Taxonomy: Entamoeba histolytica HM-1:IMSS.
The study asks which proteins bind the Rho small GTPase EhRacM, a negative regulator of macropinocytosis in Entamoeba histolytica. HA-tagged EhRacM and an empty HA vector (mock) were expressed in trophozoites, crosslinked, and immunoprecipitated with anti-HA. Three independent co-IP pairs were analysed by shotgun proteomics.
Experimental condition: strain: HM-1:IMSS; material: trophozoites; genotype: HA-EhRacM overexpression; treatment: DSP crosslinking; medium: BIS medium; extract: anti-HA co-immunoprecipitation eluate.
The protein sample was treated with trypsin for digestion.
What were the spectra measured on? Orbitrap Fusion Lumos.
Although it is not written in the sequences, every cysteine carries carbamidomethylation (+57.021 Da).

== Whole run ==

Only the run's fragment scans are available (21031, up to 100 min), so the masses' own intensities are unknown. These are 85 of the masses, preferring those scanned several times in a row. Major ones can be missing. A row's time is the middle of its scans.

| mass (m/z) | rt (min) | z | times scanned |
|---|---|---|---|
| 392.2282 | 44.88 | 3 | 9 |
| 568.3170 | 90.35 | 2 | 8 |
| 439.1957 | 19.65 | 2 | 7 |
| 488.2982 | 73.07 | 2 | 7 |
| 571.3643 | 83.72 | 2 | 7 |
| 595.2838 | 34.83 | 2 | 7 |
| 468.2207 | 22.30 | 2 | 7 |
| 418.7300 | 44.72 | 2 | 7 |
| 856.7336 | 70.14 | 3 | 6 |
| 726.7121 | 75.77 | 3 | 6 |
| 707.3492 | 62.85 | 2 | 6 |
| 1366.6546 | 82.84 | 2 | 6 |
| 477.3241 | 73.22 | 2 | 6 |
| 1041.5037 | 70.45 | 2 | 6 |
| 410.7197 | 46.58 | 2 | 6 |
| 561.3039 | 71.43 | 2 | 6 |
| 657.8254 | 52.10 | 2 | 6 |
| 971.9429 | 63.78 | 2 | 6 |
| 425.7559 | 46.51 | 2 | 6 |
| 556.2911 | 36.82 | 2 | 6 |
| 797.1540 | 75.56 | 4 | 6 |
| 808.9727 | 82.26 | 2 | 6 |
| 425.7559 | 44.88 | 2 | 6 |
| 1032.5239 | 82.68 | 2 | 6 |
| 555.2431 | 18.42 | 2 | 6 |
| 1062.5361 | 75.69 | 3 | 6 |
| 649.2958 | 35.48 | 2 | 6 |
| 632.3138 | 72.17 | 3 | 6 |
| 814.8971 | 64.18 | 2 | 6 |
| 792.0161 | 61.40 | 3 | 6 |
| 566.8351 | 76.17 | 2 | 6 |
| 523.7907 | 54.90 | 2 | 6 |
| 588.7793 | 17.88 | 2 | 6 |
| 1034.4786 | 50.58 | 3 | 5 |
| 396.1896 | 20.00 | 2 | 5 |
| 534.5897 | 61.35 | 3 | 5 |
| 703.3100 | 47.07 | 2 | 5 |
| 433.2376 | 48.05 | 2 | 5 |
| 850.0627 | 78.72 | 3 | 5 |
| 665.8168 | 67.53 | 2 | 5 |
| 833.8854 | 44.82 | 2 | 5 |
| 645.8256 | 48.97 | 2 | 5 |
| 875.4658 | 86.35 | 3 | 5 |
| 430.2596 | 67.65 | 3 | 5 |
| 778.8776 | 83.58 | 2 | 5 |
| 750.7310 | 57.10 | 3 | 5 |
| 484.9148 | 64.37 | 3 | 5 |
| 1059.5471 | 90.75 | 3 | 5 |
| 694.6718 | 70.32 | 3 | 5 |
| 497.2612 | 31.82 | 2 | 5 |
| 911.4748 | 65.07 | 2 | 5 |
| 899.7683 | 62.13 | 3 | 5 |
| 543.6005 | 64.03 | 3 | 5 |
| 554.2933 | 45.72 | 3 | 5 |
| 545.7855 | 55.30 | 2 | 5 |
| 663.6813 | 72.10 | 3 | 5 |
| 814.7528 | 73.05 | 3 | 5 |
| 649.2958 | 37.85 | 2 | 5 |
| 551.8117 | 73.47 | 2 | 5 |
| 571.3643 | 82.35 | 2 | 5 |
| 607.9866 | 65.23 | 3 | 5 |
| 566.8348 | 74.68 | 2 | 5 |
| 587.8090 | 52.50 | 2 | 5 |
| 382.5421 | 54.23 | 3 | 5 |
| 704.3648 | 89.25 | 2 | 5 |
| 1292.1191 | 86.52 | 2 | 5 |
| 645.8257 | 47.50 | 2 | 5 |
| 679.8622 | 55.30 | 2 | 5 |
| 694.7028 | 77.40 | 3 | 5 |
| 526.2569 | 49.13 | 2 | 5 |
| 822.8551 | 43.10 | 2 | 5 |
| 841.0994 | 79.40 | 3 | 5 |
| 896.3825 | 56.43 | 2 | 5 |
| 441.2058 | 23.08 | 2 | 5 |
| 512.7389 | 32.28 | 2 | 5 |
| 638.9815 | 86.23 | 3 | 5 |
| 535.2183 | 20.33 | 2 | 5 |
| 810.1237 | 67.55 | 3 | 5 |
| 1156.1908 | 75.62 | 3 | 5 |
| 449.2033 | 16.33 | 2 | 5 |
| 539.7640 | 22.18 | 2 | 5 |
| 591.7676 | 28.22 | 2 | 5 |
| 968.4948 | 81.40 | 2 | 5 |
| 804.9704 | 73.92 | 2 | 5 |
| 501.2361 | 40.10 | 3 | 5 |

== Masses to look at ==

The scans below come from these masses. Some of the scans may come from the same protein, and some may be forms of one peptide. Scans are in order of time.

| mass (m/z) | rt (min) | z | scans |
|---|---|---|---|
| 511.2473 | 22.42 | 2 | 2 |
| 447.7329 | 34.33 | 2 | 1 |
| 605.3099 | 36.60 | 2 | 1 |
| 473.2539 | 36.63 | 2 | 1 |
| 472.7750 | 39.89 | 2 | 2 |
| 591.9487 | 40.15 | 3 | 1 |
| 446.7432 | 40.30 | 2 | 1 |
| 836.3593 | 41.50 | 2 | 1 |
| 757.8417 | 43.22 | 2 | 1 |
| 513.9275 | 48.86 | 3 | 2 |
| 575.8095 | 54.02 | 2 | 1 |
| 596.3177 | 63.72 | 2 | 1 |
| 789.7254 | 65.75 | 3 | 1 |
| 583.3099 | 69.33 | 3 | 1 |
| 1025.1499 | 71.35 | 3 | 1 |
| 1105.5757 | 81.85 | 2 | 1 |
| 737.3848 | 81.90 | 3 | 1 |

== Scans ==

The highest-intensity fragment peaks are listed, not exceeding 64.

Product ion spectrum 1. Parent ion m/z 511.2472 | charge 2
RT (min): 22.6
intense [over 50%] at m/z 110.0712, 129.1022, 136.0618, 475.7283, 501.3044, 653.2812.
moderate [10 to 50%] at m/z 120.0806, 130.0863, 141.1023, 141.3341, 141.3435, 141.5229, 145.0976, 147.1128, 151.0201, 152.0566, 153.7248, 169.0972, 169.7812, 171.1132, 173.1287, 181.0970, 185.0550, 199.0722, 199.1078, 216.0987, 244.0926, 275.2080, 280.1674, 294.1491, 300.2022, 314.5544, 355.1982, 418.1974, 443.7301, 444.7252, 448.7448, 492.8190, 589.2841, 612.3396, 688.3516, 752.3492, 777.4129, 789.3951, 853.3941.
Rank 1: APTVTEEM(ox)K (firm)
Fragment assignments:
* 147.1128 = y1
* 294.1491 = y2
* 653.2812 = y5
* 752.3492 = y6
* 853.3941 = y7
* 475.7283 = y8^2
* 169.0972 = b2
* 129.1022 = y1-H2O
* 130.0863 = y1-NH3
* 589.2841 = y5-CH4SO
* 688.3516 = y6-CH4SO
* 789.3951 = y7-CH4SO
* 418.1974 = y7-H2O^2
* 443.7301 = y8-CH4SO^2
* 141.1023 = a2

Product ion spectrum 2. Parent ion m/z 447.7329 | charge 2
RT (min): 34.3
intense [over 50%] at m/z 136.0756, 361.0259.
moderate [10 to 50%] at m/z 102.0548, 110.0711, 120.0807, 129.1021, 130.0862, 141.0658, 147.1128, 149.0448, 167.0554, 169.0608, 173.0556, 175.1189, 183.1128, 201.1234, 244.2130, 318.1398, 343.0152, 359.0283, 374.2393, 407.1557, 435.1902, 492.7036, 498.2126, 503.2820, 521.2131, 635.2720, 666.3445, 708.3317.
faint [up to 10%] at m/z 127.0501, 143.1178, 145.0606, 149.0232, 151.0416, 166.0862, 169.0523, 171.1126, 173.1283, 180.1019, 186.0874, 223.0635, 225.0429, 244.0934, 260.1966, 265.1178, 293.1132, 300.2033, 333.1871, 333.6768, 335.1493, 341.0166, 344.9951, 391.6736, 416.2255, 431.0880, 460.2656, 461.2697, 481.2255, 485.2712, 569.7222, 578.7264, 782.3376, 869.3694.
Rank 1: EVYENLK (firm)
Fragment assignments:
* 147.1128 = y1
* 260.1966 = y2
* 374.2393 = y3
* 503.2820 = y4
* 666.3445 = y5
* 333.6768 = y5^2
* 635.2720 = b5
* 129.1021 = y1-H2O
* 130.0862 = y1-NH3
* 485.2712 = y4-H2O
* 102.0548 = a1
* 201.1234 = a2
* 407.1557 = int(YEN)
* 136.0756 = Imm-Y

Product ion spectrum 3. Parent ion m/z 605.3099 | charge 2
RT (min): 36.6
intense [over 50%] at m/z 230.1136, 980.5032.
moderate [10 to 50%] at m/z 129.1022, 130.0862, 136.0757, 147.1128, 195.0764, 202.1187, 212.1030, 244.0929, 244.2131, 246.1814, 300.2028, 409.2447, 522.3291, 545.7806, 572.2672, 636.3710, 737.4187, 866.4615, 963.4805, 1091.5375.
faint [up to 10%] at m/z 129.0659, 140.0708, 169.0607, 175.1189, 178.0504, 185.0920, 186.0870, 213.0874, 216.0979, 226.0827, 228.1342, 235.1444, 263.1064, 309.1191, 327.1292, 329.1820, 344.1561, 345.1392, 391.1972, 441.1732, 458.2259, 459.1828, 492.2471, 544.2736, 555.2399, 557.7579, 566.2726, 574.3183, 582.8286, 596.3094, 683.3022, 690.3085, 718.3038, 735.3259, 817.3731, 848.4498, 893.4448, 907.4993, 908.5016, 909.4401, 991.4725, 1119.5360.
Rank 1: TQNETNLYVK (firm)
Fragment assignments:
* 147.1128 = y1
* 246.1814 = y2
* 409.2447 = y3
* 522.3291 = y4
* 636.3710 = y5
* 737.4187 = y6
* 866.4615 = y7
* 980.5032 = y8
* 230.1136 = b2
* 344.1561 = b3
* 129.1022 = y1-H2O
* 130.0862 = y1-NH3
* 848.4498 = y7-H2O
* 963.4805 = y8-NH3
* 1091.5375 = y9-NH3
* 545.7806 = y9-H2O^2
* 212.1030 = b2-H2O
* 213.0874 = b2-NH3
* 327.1292 = b3-NH3
* 202.1187 = a2
* 596.3094 = precursor-H2O^2
* 216.0979 = int(TN)
* 226.0827 = int(NE-H2O)
* 228.1342 = int(NL)
* 244.0929 = int(NE)
* 329.1820 = int(TNL)
* 345.1392 = int(NET)
* 391.1972 = int(NLY)
* 458.2259 = int(ETNL)
* 459.1828 = int(NETN)
* 492.2471 = int(TNLY)
* 136.0757 = Imm-Y

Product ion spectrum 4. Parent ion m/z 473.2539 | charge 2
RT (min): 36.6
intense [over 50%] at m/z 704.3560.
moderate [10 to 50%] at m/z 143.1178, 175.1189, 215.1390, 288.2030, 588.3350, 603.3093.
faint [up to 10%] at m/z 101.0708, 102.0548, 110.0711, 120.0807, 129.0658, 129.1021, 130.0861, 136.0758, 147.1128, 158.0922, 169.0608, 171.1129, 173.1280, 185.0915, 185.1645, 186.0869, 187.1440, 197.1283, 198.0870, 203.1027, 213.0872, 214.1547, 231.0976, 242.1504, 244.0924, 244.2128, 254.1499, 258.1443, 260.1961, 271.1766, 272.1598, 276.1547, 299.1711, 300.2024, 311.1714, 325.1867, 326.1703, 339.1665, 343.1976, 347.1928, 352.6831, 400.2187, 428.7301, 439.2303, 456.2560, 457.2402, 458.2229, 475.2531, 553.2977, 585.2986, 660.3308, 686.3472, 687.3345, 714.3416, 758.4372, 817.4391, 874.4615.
Rank 1: AGITEGEIR (firm)
Fragment assignments:
* 175.1189 = y1
* 288.2030 = y2
* 603.3093 = y5
* 704.3560 = y6
* 352.6831 = y6^2
* 817.4391 = y7
* 874.4615 = y8
* 129.0658 = b2
* 242.1504 = b3
* 343.1976 = b4
* 158.0922 = y1-NH3
* 271.1766 = y2-NH3
* 400.2187 = y3-NH3
* 456.2560 = y4-H2O
* 457.2402 = y4-NH3
* 585.2986 = y5-H2O
* 686.3472 = y6-H2O
* 687.3345 = y6-NH3
* 428.7301 = y8-H2O^2
* 325.1867 = b4-H2O
* 101.0708 = a2
* 214.1547 = a3
* 143.1178 = int(GI-CO)
* 171.1129 = int(GI)
* 187.1440 = int(IT-CO)
* 197.1283 = int(IT-H2O)
* 203.1027 = int(TE-CO)
* 213.0872 = int(TE-H2O)
* 215.1390 = int(IT)
* 231.0976 = int(TE)
* 254.1499 = int(GIT-H2O)
* 272.1598 = int(GIT)
* 102.0548 = Imm-E

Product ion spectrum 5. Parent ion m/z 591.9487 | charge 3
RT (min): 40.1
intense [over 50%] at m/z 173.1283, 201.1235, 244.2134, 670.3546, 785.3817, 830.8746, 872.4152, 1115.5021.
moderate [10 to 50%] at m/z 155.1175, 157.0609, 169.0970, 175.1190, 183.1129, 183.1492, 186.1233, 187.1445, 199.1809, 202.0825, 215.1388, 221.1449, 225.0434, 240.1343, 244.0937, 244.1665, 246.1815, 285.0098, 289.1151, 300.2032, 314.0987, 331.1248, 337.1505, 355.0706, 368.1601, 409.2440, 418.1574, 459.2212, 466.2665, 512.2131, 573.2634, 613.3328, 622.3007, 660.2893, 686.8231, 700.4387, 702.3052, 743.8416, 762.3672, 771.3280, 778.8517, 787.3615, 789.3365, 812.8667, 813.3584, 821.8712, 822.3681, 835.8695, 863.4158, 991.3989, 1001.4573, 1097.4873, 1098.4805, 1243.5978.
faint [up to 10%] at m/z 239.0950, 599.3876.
Rank 1: LSSNEKNESN(deam)GFGYVK (firm)
Fragment assignments:
* 246.1815 = y2
* 409.2440 = y3
* 466.2665 = y4
* 613.3328 = y5
* 670.3546 = y6
* 785.3817 = y7
* 872.4152 = y8
* 1001.4573 = y9
* 1115.5021 = y10
* 1243.5978 = y11
* 622.3007 = y11^2
* 686.8231 = y12^2
* 743.8416 = y13^2
* 787.3615 = y14^2
* 830.8746 = y15^2
* 201.1235 = b2
* 1097.4873 = y10-H2O
* 1098.4805 = y10-NH3
* 778.8517 = y14-NH3^2
* 821.8712 = y15-H2O^2
* 822.3681 = y15-NH3^2
* 183.1129 = b2-H2O
* 173.1283 = a2
* 202.0825 = int(SN)
* 244.0937 = int(NE)
* 289.1151 = int(SSN)
* 331.1248 = int(SNE)
* 368.1601 = int(FGY)
* 418.1574 = int(SSNE)
* 459.2212 = int(SNEK)

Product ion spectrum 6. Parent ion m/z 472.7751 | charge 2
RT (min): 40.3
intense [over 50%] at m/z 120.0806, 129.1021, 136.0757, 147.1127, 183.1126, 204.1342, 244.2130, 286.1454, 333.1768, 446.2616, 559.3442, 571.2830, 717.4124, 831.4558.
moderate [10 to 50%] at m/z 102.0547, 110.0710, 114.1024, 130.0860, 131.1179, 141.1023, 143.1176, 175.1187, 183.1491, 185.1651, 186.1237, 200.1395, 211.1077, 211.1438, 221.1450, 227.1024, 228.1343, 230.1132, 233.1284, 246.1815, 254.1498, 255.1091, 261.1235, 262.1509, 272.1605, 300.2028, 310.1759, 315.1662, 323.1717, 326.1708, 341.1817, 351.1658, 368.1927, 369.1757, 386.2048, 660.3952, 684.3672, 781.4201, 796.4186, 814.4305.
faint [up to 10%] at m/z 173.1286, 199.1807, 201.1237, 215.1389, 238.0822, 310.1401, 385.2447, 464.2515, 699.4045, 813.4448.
Rank 1: LNGTLIEGK (firm)
Fragment assignments:
* 147.1127 = y1
* 204.1342 = y2
* 333.1768 = y3
* 446.2616 = y4
* 559.3442 = y5
* 660.3952 = y6
* 717.4124 = y7
* 831.4558 = y8
* 228.1343 = b2
* 386.2048 = b4
* 129.1021 = y1-H2O
* 130.0860 = y1-NH3
* 186.1237 = y2-H2O
* 315.1662 = y3-H2O
* 699.4045 = y7-H2O
* 813.4448 = y8-H2O
* 814.4305 = y8-NH3
* 211.1077 = b2-NH3
* 368.1927 = b4-H2O
* 369.1757 = b4-NH3
* 200.1395 = a2
* 215.1389 = int(TL)
* 254.1498 = int(GTL-H2O)
* 272.1605 = int(GTL)
* 385.2447 = int(GTLI)
* 102.0547 = Imm-E

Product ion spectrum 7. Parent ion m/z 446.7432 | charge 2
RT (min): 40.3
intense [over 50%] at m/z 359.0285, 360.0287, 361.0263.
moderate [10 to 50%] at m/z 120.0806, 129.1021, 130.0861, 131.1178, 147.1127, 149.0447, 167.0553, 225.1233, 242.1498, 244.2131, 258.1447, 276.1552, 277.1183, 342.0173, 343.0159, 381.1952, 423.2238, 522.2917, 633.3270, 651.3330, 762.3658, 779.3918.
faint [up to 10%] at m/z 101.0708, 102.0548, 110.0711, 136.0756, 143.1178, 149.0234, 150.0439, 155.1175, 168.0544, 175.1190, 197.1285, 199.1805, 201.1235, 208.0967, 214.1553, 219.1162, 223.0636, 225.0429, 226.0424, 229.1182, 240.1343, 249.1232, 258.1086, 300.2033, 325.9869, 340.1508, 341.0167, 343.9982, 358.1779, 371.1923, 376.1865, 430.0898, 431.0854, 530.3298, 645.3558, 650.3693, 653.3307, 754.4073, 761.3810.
Rank 1: LQEVFEK (firm)
Fragment assignments:
* 147.1127 = y1
* 276.1552 = y2
* 423.2238 = y3
* 522.2917 = y4
* 651.3330 = y5
* 779.3918 = y6
* 242.1498 = b2
* 371.1923 = b3
* 129.1021 = y1-H2O
* 130.0861 = y1-NH3
* 258.1447 = y2-H2O
* 633.3270 = y5-H2O
* 761.3810 = y6-H2O
* 762.3658 = y6-NH3
* 381.1952 = y6-H2O^2
* 225.1233 = b2-NH3
* 214.1553 = a2
* 358.1779 = int(EVF-H2O)
* 376.1865 = int(EVF)
* 101.0708 = Imm-Q
* 102.0548 = Imm-E
* 120.0806 = Imm-F

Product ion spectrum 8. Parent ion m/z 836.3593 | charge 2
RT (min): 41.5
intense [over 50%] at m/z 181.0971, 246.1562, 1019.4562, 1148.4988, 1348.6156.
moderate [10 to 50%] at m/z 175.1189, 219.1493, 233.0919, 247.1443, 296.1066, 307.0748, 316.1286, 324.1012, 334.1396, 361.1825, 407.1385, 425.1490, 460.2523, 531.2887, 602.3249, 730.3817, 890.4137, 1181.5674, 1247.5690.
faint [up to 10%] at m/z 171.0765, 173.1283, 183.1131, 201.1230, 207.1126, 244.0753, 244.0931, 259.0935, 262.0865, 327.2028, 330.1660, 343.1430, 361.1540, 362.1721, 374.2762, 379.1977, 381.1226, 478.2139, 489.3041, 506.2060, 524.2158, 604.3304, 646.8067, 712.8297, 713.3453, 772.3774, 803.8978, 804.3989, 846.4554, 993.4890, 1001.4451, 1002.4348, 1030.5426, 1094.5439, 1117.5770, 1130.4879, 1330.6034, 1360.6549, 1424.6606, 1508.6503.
Rank 1: YCTVEECQAAVDAR (firm)
Fragment assignments:
* 175.1189 = y1
* 246.1562 = y2
* 361.1825 = y3
* 460.2523 = y4
* 531.2887 = y5
* 602.3249 = y6
* 730.3817 = y7
* 890.4137 = y8
* 1019.4562 = y9
* 1148.4988 = y10
* 1247.5690 = y11
* 1348.6156 = y12
* 1508.6503 = y13
* 324.1012 = b2
* 425.1490 = b3
* 524.2158 = b4
* 1001.4451 = y9-H2O
* 1002.4348 = y9-NH3
* 1130.4879 = y10-H2O
* 1330.6034 = y12-H2O
* 407.1385 = b3-H2O
* 506.2060 = b4-H2O
* 296.1066 = a2
* 173.1283 = int(TV-CO)
* 183.1131 = int(TV-H2O)
* 201.1230 = int(TV)
* 244.0753 = int(CT-H2O)
* 259.0935 = int(EE)
* 262.0865 = int(CT)
* 330.1660 = int(TVE)
* 343.1430 = int(CTV-H2O)
* 361.1540 = int(CTV)

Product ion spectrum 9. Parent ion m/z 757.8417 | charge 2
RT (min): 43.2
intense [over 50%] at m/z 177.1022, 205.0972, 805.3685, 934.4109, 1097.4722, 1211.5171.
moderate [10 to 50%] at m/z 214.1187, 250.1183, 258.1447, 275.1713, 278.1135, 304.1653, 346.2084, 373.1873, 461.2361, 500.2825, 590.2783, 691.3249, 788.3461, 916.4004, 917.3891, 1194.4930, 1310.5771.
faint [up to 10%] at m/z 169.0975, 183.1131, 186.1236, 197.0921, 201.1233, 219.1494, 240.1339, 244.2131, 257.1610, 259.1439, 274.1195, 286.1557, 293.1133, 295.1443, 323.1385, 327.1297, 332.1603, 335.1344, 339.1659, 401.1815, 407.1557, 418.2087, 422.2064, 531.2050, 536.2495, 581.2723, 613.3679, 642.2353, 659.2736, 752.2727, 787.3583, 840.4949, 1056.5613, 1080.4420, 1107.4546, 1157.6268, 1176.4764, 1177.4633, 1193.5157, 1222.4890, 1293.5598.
Rank 1: GFVNYENTEDAQK (firm)
Fragment assignments:
* 275.1713 = y2
* 346.2084 = y3
* 461.2361 = y4
* 590.2783 = y5
* 691.3249 = y6
* 805.3685 = y7
* 934.4109 = y8
* 1097.4722 = y9
* 1211.5171 = y10
* 1310.5771 = y11
* 205.0972 = b2
* 304.1653 = b3
* 418.2087 = b4
* 581.2723 = b5
* 257.1610 = y2-H2O
* 258.1447 = y2-NH3
* 787.3583 = y7-H2O
* 788.3461 = y7-NH3
* 916.4004 = y8-H2O
* 917.3891 = y8-NH3
* 1080.4420 = y9-NH3
* 1193.5157 = y10-H2O
* 1194.4930 = y10-NH3
* 1293.5598 = y11-NH3
* 286.1557 = b3-H2O
* 401.1815 = b4-NH3
* 177.1022 = a2
* 186.1236 = int(VN-CO)
* 214.1187 = int(VN)
* 250.1183 = int(NY-CO)
* 278.1135 = int(NY)
* 293.1133 = int(YE)
* 407.1557 = int(NYE)

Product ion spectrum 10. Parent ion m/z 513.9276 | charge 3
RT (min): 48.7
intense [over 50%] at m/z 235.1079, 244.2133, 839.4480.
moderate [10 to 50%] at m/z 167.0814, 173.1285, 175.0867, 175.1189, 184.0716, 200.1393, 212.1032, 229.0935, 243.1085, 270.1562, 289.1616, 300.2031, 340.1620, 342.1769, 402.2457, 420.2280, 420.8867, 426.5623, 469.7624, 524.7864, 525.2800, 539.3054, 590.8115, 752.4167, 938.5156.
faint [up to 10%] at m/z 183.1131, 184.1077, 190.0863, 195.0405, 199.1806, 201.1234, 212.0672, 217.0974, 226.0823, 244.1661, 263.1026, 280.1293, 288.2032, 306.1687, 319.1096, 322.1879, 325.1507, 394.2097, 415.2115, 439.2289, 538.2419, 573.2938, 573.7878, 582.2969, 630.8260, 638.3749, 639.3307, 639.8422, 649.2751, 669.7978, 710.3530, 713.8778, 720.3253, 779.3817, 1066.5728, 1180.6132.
Rank 1: DFPNQVSNVHINR (firm)
Fragment assignments:
* 175.1189 = y1
* 289.1616 = y2
* 402.2457 = y3
* 539.3054 = y4
* 270.1562 = y4^2
* 638.3749 = y5
* 752.4167 = y6
* 839.4480 = y7
* 420.2280 = y7^2
* 938.5156 = y8
* 469.7624 = y8^2
* 1066.5728 = y9
* 1180.6132 = y10
* 590.8115 = y10^2
* 394.2097 = y10^3
* 426.5623 = y11^3
* 263.1026 = b2
* 524.7864 = y9-H2O^2
* 525.2800 = y9-NH3^2
* 582.2969 = y10-NH3^2
* 630.8260 = y11-NH3^2
* 235.1079 = a2
* 184.1077 = int(PN-CO)
* 212.1032 = int(PN)
* 243.1085 = int(NQ)
* 340.1620 = int(PNQ)
* 342.1769 = int(NQV)
* 439.2289 = int(PNQV)

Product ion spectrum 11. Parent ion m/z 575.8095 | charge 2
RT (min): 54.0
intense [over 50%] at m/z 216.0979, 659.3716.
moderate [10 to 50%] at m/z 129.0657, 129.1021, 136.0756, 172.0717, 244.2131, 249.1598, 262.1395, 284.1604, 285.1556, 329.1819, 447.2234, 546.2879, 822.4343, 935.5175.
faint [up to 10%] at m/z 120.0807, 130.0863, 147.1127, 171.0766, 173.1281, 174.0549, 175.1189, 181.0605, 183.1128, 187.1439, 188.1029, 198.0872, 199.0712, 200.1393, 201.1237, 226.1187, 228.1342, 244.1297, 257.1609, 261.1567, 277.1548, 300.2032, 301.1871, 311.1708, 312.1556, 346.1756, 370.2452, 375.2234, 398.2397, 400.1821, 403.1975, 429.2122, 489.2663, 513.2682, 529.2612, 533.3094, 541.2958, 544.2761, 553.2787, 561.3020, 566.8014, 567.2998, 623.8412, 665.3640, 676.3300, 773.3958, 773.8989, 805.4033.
Rank 1: TNLYIGNIDK (firm)
Fragment assignments:
* 147.1127 = y1
* 262.1395 = y2
* 375.2234 = y3
* 489.2663 = y4
* 546.2879 = y5
* 659.3716 = y6
* 822.4343 = y7
* 935.5175 = y8
* 216.0979 = b2
* 329.1819 = b3
* 129.1021 = y1-H2O
* 130.0863 = y1-NH3
* 244.1297 = y2-H2O
* 529.2612 = y5-NH3
* 805.4033 = y7-NH3
* 198.0872 = b2-H2O
* 199.0712 = b2-NH3
* 311.1708 = b3-H2O
* 312.1556 = b3-NH3
* 188.1029 = a2
* 301.1871 = a3
* 566.8014 = precursor-H2O^2
* 567.2998 = precursor-NH3^2
* 172.0717 = int(GN)
* 200.1393 = int(NL-CO)
* 228.1342 = int(NL)
* 249.1598 = int(LY-CO)
* 277.1548 = int(LY)
* 285.1556 = int(IGN)
* 398.2397 = int(IGNI)
* 400.1821 = int(GNID)
* 136.0756 = Imm-Y

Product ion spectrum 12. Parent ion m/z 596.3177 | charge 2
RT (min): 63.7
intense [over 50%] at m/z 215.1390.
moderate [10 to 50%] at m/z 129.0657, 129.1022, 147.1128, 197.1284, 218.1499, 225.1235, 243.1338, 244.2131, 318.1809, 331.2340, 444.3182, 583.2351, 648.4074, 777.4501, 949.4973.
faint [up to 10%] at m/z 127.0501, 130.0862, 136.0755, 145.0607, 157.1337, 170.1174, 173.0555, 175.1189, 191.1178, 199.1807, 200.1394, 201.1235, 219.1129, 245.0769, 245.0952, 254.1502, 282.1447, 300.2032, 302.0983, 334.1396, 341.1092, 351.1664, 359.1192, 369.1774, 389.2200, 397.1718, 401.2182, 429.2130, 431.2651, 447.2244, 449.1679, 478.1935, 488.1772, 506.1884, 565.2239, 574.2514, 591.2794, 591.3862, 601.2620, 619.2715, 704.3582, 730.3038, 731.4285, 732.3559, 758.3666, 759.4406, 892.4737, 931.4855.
Rank 1: EIGDEGFLIAK (firm)
Fragment assignments:
* 147.1128 = y1
* 218.1499 = y2
* 331.2340 = y3
* 444.3182 = y4
* 591.3862 = y5
* 648.4074 = y6
* 777.4501 = y7
* 892.4737 = y8
* 949.4973 = y9
* 243.1338 = b2
* 129.1022 = y1-H2O
* 130.0862 = y1-NH3
* 200.1394 = y2-H2O
* 201.1235 = y2-NH3
* 759.4406 = y7-H2O
* 931.4855 = y9-H2O
* 225.1235 = b2-H2O
* 282.1447 = b3-H2O
* 397.1718 = b4-H2O
* 583.2351 = b6-H2O
* 730.3038 = b7-H2O
* 215.1390 = a2
* 145.0607 = int(GD-CO)
* 173.0555 = int(GD)
* 245.0769 = int(DE)
* 302.0983 = int(GDE)
* 318.1809 = int(GFL)
* 334.1396 = int(EGF)
* 359.1192 = int(GDEG)
* 431.2651 = int(GFLI)
* 447.2244 = int(EGFL)
* 449.1679 = int(DEGF)

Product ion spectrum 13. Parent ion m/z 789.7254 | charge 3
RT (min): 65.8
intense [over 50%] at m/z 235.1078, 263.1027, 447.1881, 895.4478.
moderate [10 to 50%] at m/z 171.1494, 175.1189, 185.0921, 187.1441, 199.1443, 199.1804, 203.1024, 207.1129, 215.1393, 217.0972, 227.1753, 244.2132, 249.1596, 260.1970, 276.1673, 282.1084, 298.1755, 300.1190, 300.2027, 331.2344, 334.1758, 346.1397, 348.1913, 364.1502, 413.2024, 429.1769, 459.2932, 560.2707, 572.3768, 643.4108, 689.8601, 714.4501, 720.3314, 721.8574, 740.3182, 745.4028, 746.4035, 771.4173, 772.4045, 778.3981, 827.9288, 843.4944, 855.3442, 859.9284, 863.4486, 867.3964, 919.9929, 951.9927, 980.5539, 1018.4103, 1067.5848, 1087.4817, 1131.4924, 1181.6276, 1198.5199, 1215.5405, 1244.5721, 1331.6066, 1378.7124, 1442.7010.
Rank 1: FDTTIAYINM(ox)NSHEAALQAIK (firm)
Fragment assignments:
* 260.1970 = y2
* 331.2344 = y3
* 459.2932 = y4
* 572.3768 = y5
* 643.4108 = y6
* 714.4501 = y7
* 843.4944 = y8
* 980.5539 = y9
* 1067.5848 = y10
* 1181.6276 = y11
* 1442.7010 = y13
* 721.8574 = y13^2
* 778.3981 = y14^2
* 859.9284 = y15^2
* 895.4478 = y16^2
* 951.9927 = y17^2
* 263.1027 = b2
* 364.1502 = b3
* 1378.7124 = y13-CH4SO
* 689.8601 = y13-CH4SO^2
* 746.4035 = y14-CH4SO^2
* 827.9288 = y15-CH4SO^2
* 863.4486 = y16-CH4SO^2
* 919.9929 = y17-CH4SO^2
* 346.1397 = b3-H2O
* 447.1881 = b4-H2O
* 560.2707 = b5-H2O
* 235.1078 = a2
* 185.0921 = int(TT-H2O)
* 187.1441 = int(TI-CO)
* 203.1024 = int(TT)
* 215.1393 = int(TI)
* 348.1913 = int(IAY)

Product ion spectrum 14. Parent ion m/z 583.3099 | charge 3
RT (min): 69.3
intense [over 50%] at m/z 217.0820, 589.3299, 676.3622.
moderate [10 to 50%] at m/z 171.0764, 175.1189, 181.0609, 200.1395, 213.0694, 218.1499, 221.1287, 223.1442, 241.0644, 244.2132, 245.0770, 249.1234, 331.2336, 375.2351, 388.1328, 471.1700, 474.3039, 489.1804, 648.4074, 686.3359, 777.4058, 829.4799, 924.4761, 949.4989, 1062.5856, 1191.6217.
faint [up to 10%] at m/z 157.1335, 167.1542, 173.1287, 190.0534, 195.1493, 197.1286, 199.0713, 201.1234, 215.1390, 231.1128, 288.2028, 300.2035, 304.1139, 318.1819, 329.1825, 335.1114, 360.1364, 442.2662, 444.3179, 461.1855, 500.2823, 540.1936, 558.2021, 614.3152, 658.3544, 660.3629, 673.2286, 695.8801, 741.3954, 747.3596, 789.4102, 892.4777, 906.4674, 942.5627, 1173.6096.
Relative to scan 12, the neutral mass is about 556.29 Da heavier. The peaks in common include scan 12's y2, y3, y4, y6, y8 and y9.
Rank 1: DEIAKEIGDEGFLIAK (firm)
Fragment assignments:
* 218.1499 = y2
* 331.2336 = y3
* 444.3179 = y4
* 648.4074 = y6
* 892.4777 = y8
* 949.4989 = y9
* 1062.5856 = y10
* 1191.6217 = y11
* 660.3629 = y12^2
* 695.8801 = y13^2
* 245.0770 = b2
* 686.3359 = b6
* 200.1395 = y2-H2O
* 201.1234 = y2-NH3
* 1173.6096 = y11-H2O
* 217.0820 = a2
* 318.1819 = int(GFL)
* 329.1825 = int(AKE)
* 442.2662 = int(EIAK)

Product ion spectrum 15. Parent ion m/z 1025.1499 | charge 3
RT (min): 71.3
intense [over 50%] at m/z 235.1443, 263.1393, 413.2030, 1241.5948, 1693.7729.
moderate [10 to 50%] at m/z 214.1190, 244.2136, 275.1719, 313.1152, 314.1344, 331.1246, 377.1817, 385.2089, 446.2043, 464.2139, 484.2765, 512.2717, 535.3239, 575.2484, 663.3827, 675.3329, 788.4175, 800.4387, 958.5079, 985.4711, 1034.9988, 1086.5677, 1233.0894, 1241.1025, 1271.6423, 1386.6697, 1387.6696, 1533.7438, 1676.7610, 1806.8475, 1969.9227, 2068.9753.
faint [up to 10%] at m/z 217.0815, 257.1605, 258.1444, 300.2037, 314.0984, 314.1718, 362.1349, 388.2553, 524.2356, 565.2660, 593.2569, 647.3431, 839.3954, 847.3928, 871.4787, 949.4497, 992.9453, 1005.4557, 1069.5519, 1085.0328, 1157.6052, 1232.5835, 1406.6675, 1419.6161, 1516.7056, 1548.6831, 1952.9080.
Rank 1: YVNSEPTDVVYICFDNAQSAHQFIQK (firm)
Fragment assignments:
* 275.1719 = y2
* 388.2553 = y3
* 535.3239 = y4
* 663.3827 = y5
* 800.4387 = y6
* 871.4787 = y7
* 958.5079 = y8
* 1086.5677 = y9
* 1157.6052 = y10
* 1271.6423 = y11
* 1386.6697 = y12
* 1533.7438 = y13
* 1693.7729 = y14
* 847.3928 = y14^2
* 1806.8475 = y15
* 1969.9227 = y16
* 985.4711 = y16^2
* 2068.9753 = y17
* 1034.9988 = y17^2
* 1241.1025 = y21^2
* 263.1393 = b2
* 377.1817 = b3
* 464.2139 = b4
* 593.2569 = b5
* 1005.4557 = b9
* 257.1605 = y2-H2O
* 258.1444 = y2-NH3
* 1069.5519 = y9-NH3
* 1516.7056 = y13-NH3
* 1676.7610 = y14-NH3
* 1952.9080 = y16-NH3
* 1232.5835 = y21-NH3^2
* 446.2043 = b4-H2O
* 575.2484 = b5-H2O
* 235.1443 = a2
* 214.1190 = int(VN)
* 217.0815 = int(SE)
* 313.1152 = int(NSE-H2O)
* 314.1344 = int(SEP)
* 314.1718 = int(DVV)
* 331.1246 = int(NSE)
* 413.2030 = int(PTDV)
* 512.2717 = int(PTDVV)
* 675.3329 = int(PTDVVY)
* 1233.0894 = y21-NH3^2 13C
* 1241.5948 = y21^2 13C
* 1387.6696 = y12 13C

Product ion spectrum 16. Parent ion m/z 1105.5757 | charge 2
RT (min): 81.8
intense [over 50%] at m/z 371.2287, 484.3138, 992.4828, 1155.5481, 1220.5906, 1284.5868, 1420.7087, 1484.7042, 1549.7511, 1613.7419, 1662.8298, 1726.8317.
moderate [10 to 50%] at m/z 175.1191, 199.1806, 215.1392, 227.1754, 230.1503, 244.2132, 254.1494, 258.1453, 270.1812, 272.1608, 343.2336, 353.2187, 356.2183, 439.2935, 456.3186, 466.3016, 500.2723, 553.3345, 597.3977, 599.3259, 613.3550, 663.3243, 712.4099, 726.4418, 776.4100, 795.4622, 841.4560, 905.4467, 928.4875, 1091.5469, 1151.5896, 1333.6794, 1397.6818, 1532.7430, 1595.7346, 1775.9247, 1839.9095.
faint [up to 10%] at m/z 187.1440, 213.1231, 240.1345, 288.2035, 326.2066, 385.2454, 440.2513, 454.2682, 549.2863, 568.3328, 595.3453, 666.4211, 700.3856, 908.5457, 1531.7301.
Rank 1: ITGVLLESIEYSELNNM(ox)LR (firm)
Fragment assignments:
* 175.1191 = y1
* 288.2035 = y2
* 549.2863 = y4
* 663.3243 = y5
* 776.4100 = y6
* 905.4467 = y7
* 992.4828 = y8
* 1155.5481 = y9
* 1284.5868 = y10
* 1397.6818 = y11
* 1484.7042 = y12
* 1613.7419 = y13
* 1726.8317 = y14
* 1839.9095 = y15
* 215.1392 = b2
* 272.1608 = b3
* 371.2287 = b4
* 484.3138 = b5
* 597.3977 = b6
* 726.4418 = b7
* 599.3259 = y5-CH4SO
* 712.4099 = y6-CH4SO
* 841.4560 = y7-CH4SO
* 928.4875 = y8-CH4SO
* 1091.5469 = y9-CH4SO
* 1220.5906 = y10-CH4SO
* 1333.6794 = y11-CH4SO
* 1420.7087 = y12-CH4SO
* 1549.7511 = y13-CH4SO
* 1595.7346 = y13-H2O
* 1662.8298 = y14-CH4SO
* 1775.9247 = y15-CH4SO
* 254.1494 = b3-H2O
* 353.2187 = b4-H2O
* 466.3016 = b5-H2O
* 795.4622 = b8-H2O
* 908.5457 = b9-H2O
* 187.1440 = a2
* 343.2336 = a4
* 456.3186 = a5
* 199.1806 = int(LL-CO)
* 227.1754 = int(LL)
* 240.1345 = int(TGV-H2O)
* 258.1453 = int(TGV)
* 270.1812 = int(GVL)
* 356.2183 = int(LLE)

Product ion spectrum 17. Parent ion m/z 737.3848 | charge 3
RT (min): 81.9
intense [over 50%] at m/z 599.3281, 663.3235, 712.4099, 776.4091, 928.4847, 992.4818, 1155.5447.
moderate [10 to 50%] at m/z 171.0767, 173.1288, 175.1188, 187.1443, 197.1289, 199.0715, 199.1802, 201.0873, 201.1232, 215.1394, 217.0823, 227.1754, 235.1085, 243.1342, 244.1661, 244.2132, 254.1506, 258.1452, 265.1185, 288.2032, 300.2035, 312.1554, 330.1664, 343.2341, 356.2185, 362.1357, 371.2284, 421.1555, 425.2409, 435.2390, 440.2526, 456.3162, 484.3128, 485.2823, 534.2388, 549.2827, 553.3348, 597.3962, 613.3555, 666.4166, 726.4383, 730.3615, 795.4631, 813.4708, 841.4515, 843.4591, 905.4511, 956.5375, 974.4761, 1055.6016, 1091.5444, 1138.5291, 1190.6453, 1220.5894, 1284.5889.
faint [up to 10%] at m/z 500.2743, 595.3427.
Same neutral mass as scan 16, at another charge and at about the same time. Recurring here: that scan's y2, y4, y5, y6, y7, y8, y9 and y10.
Rank 1: ITGVLLESIEYSELNNM(ox)LR (firm)
Fragment assignments:
* 175.1188 = y1
* 288.2032 = y2
* 435.2390 = y3
* 549.2827 = y4
* 663.3235 = y5
* 776.4091 = y6
* 905.4511 = y7
* 992.4818 = y8
* 1155.5447 = y9
* 1284.5889 = y10
* 215.1394 = b2
* 371.2284 = b4
* 484.3128 = b5
* 597.3962 = b6
* 726.4383 = b7
* 813.4708 = b8
* 1055.6016 = b10
* 485.2823 = y4-CH4SO
* 599.3281 = y5-CH4SO
* 712.4099 = y6-CH4SO
* 841.4515 = y7-CH4SO
* 928.4847 = y8-CH4SO
* 974.4761 = y8-H2O
* 1091.5444 = y9-CH4SO
* 1138.5291 = y9-NH3
* 1220.5894 = y10-CH4SO
* 197.1289 = b2-H2O
* 254.1506 = b3-H2O
* 795.4631 = b8-H2O
* 187.1443 = a2
* 244.1661 = a3
* 343.2341 = a4
* 456.3162 = a5
* 173.1288 = int(SI-CO)
* 199.0715 = int(ES-H2O)
* 199.1802 = int(LL-CO)
* 201.1232 = int(SI)
* 217.0823 = int(ES)
* 227.1754 = int(LL)
* 243.1342 = int(LE)
* 258.1452 = int(TGV)
* 312.1554 = int(LES-H2O)
* 330.1664 = int(LES)
* 356.2185 = int(LLE)

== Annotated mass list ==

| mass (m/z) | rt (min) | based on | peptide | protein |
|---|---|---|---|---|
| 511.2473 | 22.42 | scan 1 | APTVTEEM(ox)K | Polyadenylate-binding protein, putative (C4LWS1) |
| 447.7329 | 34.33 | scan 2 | EVYENLK | Polyadenylate-binding protein, putative (C4LWS1) |
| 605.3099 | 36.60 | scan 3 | TQNETNLYVK | Polyadenylate-binding protein, putative (C4LWS1) |
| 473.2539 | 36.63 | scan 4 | AGITEGEIR | Polyadenylate-binding protein, putative (C4LWS1) |
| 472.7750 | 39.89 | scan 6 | LNGTLIEGK | Polyadenylate-binding protein, putative (C4LWS1) |
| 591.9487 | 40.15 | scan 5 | LSSNEKNESN(deam)GFGYVK | Polyadenylate-binding protein, putative (C4LWS1) |
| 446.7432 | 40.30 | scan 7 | LQEVFEK | Polyadenylate-binding protein, putative (C4LWS1) |
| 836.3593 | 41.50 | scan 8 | YCTVEECQAAVDAR | Polyadenylate-binding protein, putative (C4LWS1) |
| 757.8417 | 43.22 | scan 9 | GFVNYENTEDAQK | Polyadenylate-binding protein, putative (C4LWS1) |
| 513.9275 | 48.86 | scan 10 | DFPNQVSNVHINR | Polyadenylate-binding protein, putative (C4LWS1) |
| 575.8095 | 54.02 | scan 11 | TNLYIGNIDK | Polyadenylate-binding protein, putative (C4LWS1) |
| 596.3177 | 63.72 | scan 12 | EIGDEGFLIAK | Polyadenylate-binding protein, putative (C4LWS1) |
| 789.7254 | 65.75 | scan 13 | FDTTIAYINM(ox)NSHEAALQAIK | Polyadenylate-binding protein, putative (C4LWS1) |
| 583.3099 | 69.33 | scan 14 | DEIAKEIGDEGFLIAK | Polyadenylate-binding protein, putative (C4LWS1) |
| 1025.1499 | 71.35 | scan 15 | YVNSEPTDVVYICFDNAQSAHQFIQK | Polyadenylate-binding protein, putative (C4LWS1) |
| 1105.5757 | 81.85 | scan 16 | ITGVLLESIEYSELNNM(ox)LR | Polyadenylate-binding protein, putative (C4LWS1) |
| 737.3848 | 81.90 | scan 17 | ITGVLLESIEYSELNNM(ox)LR | Polyadenylate-binding protein, putative (C4LWS1) |

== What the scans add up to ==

- Scans 1, 2, 3, 4, 5, 6, 7, 8, 9, 10, 11, 12, 13, 14, 15, 16 and 17: 16 peptides of Polyadenylate-binding protein, putative (EHI_198750, C4LWS1). These scans cover residues 42-54, 58-78, 80-88, 103-112, 123-129, 138-183, 193-202, 242-254, 311-319, 335-360, 451-459, 484-502 and 514-520 of its 524 residues.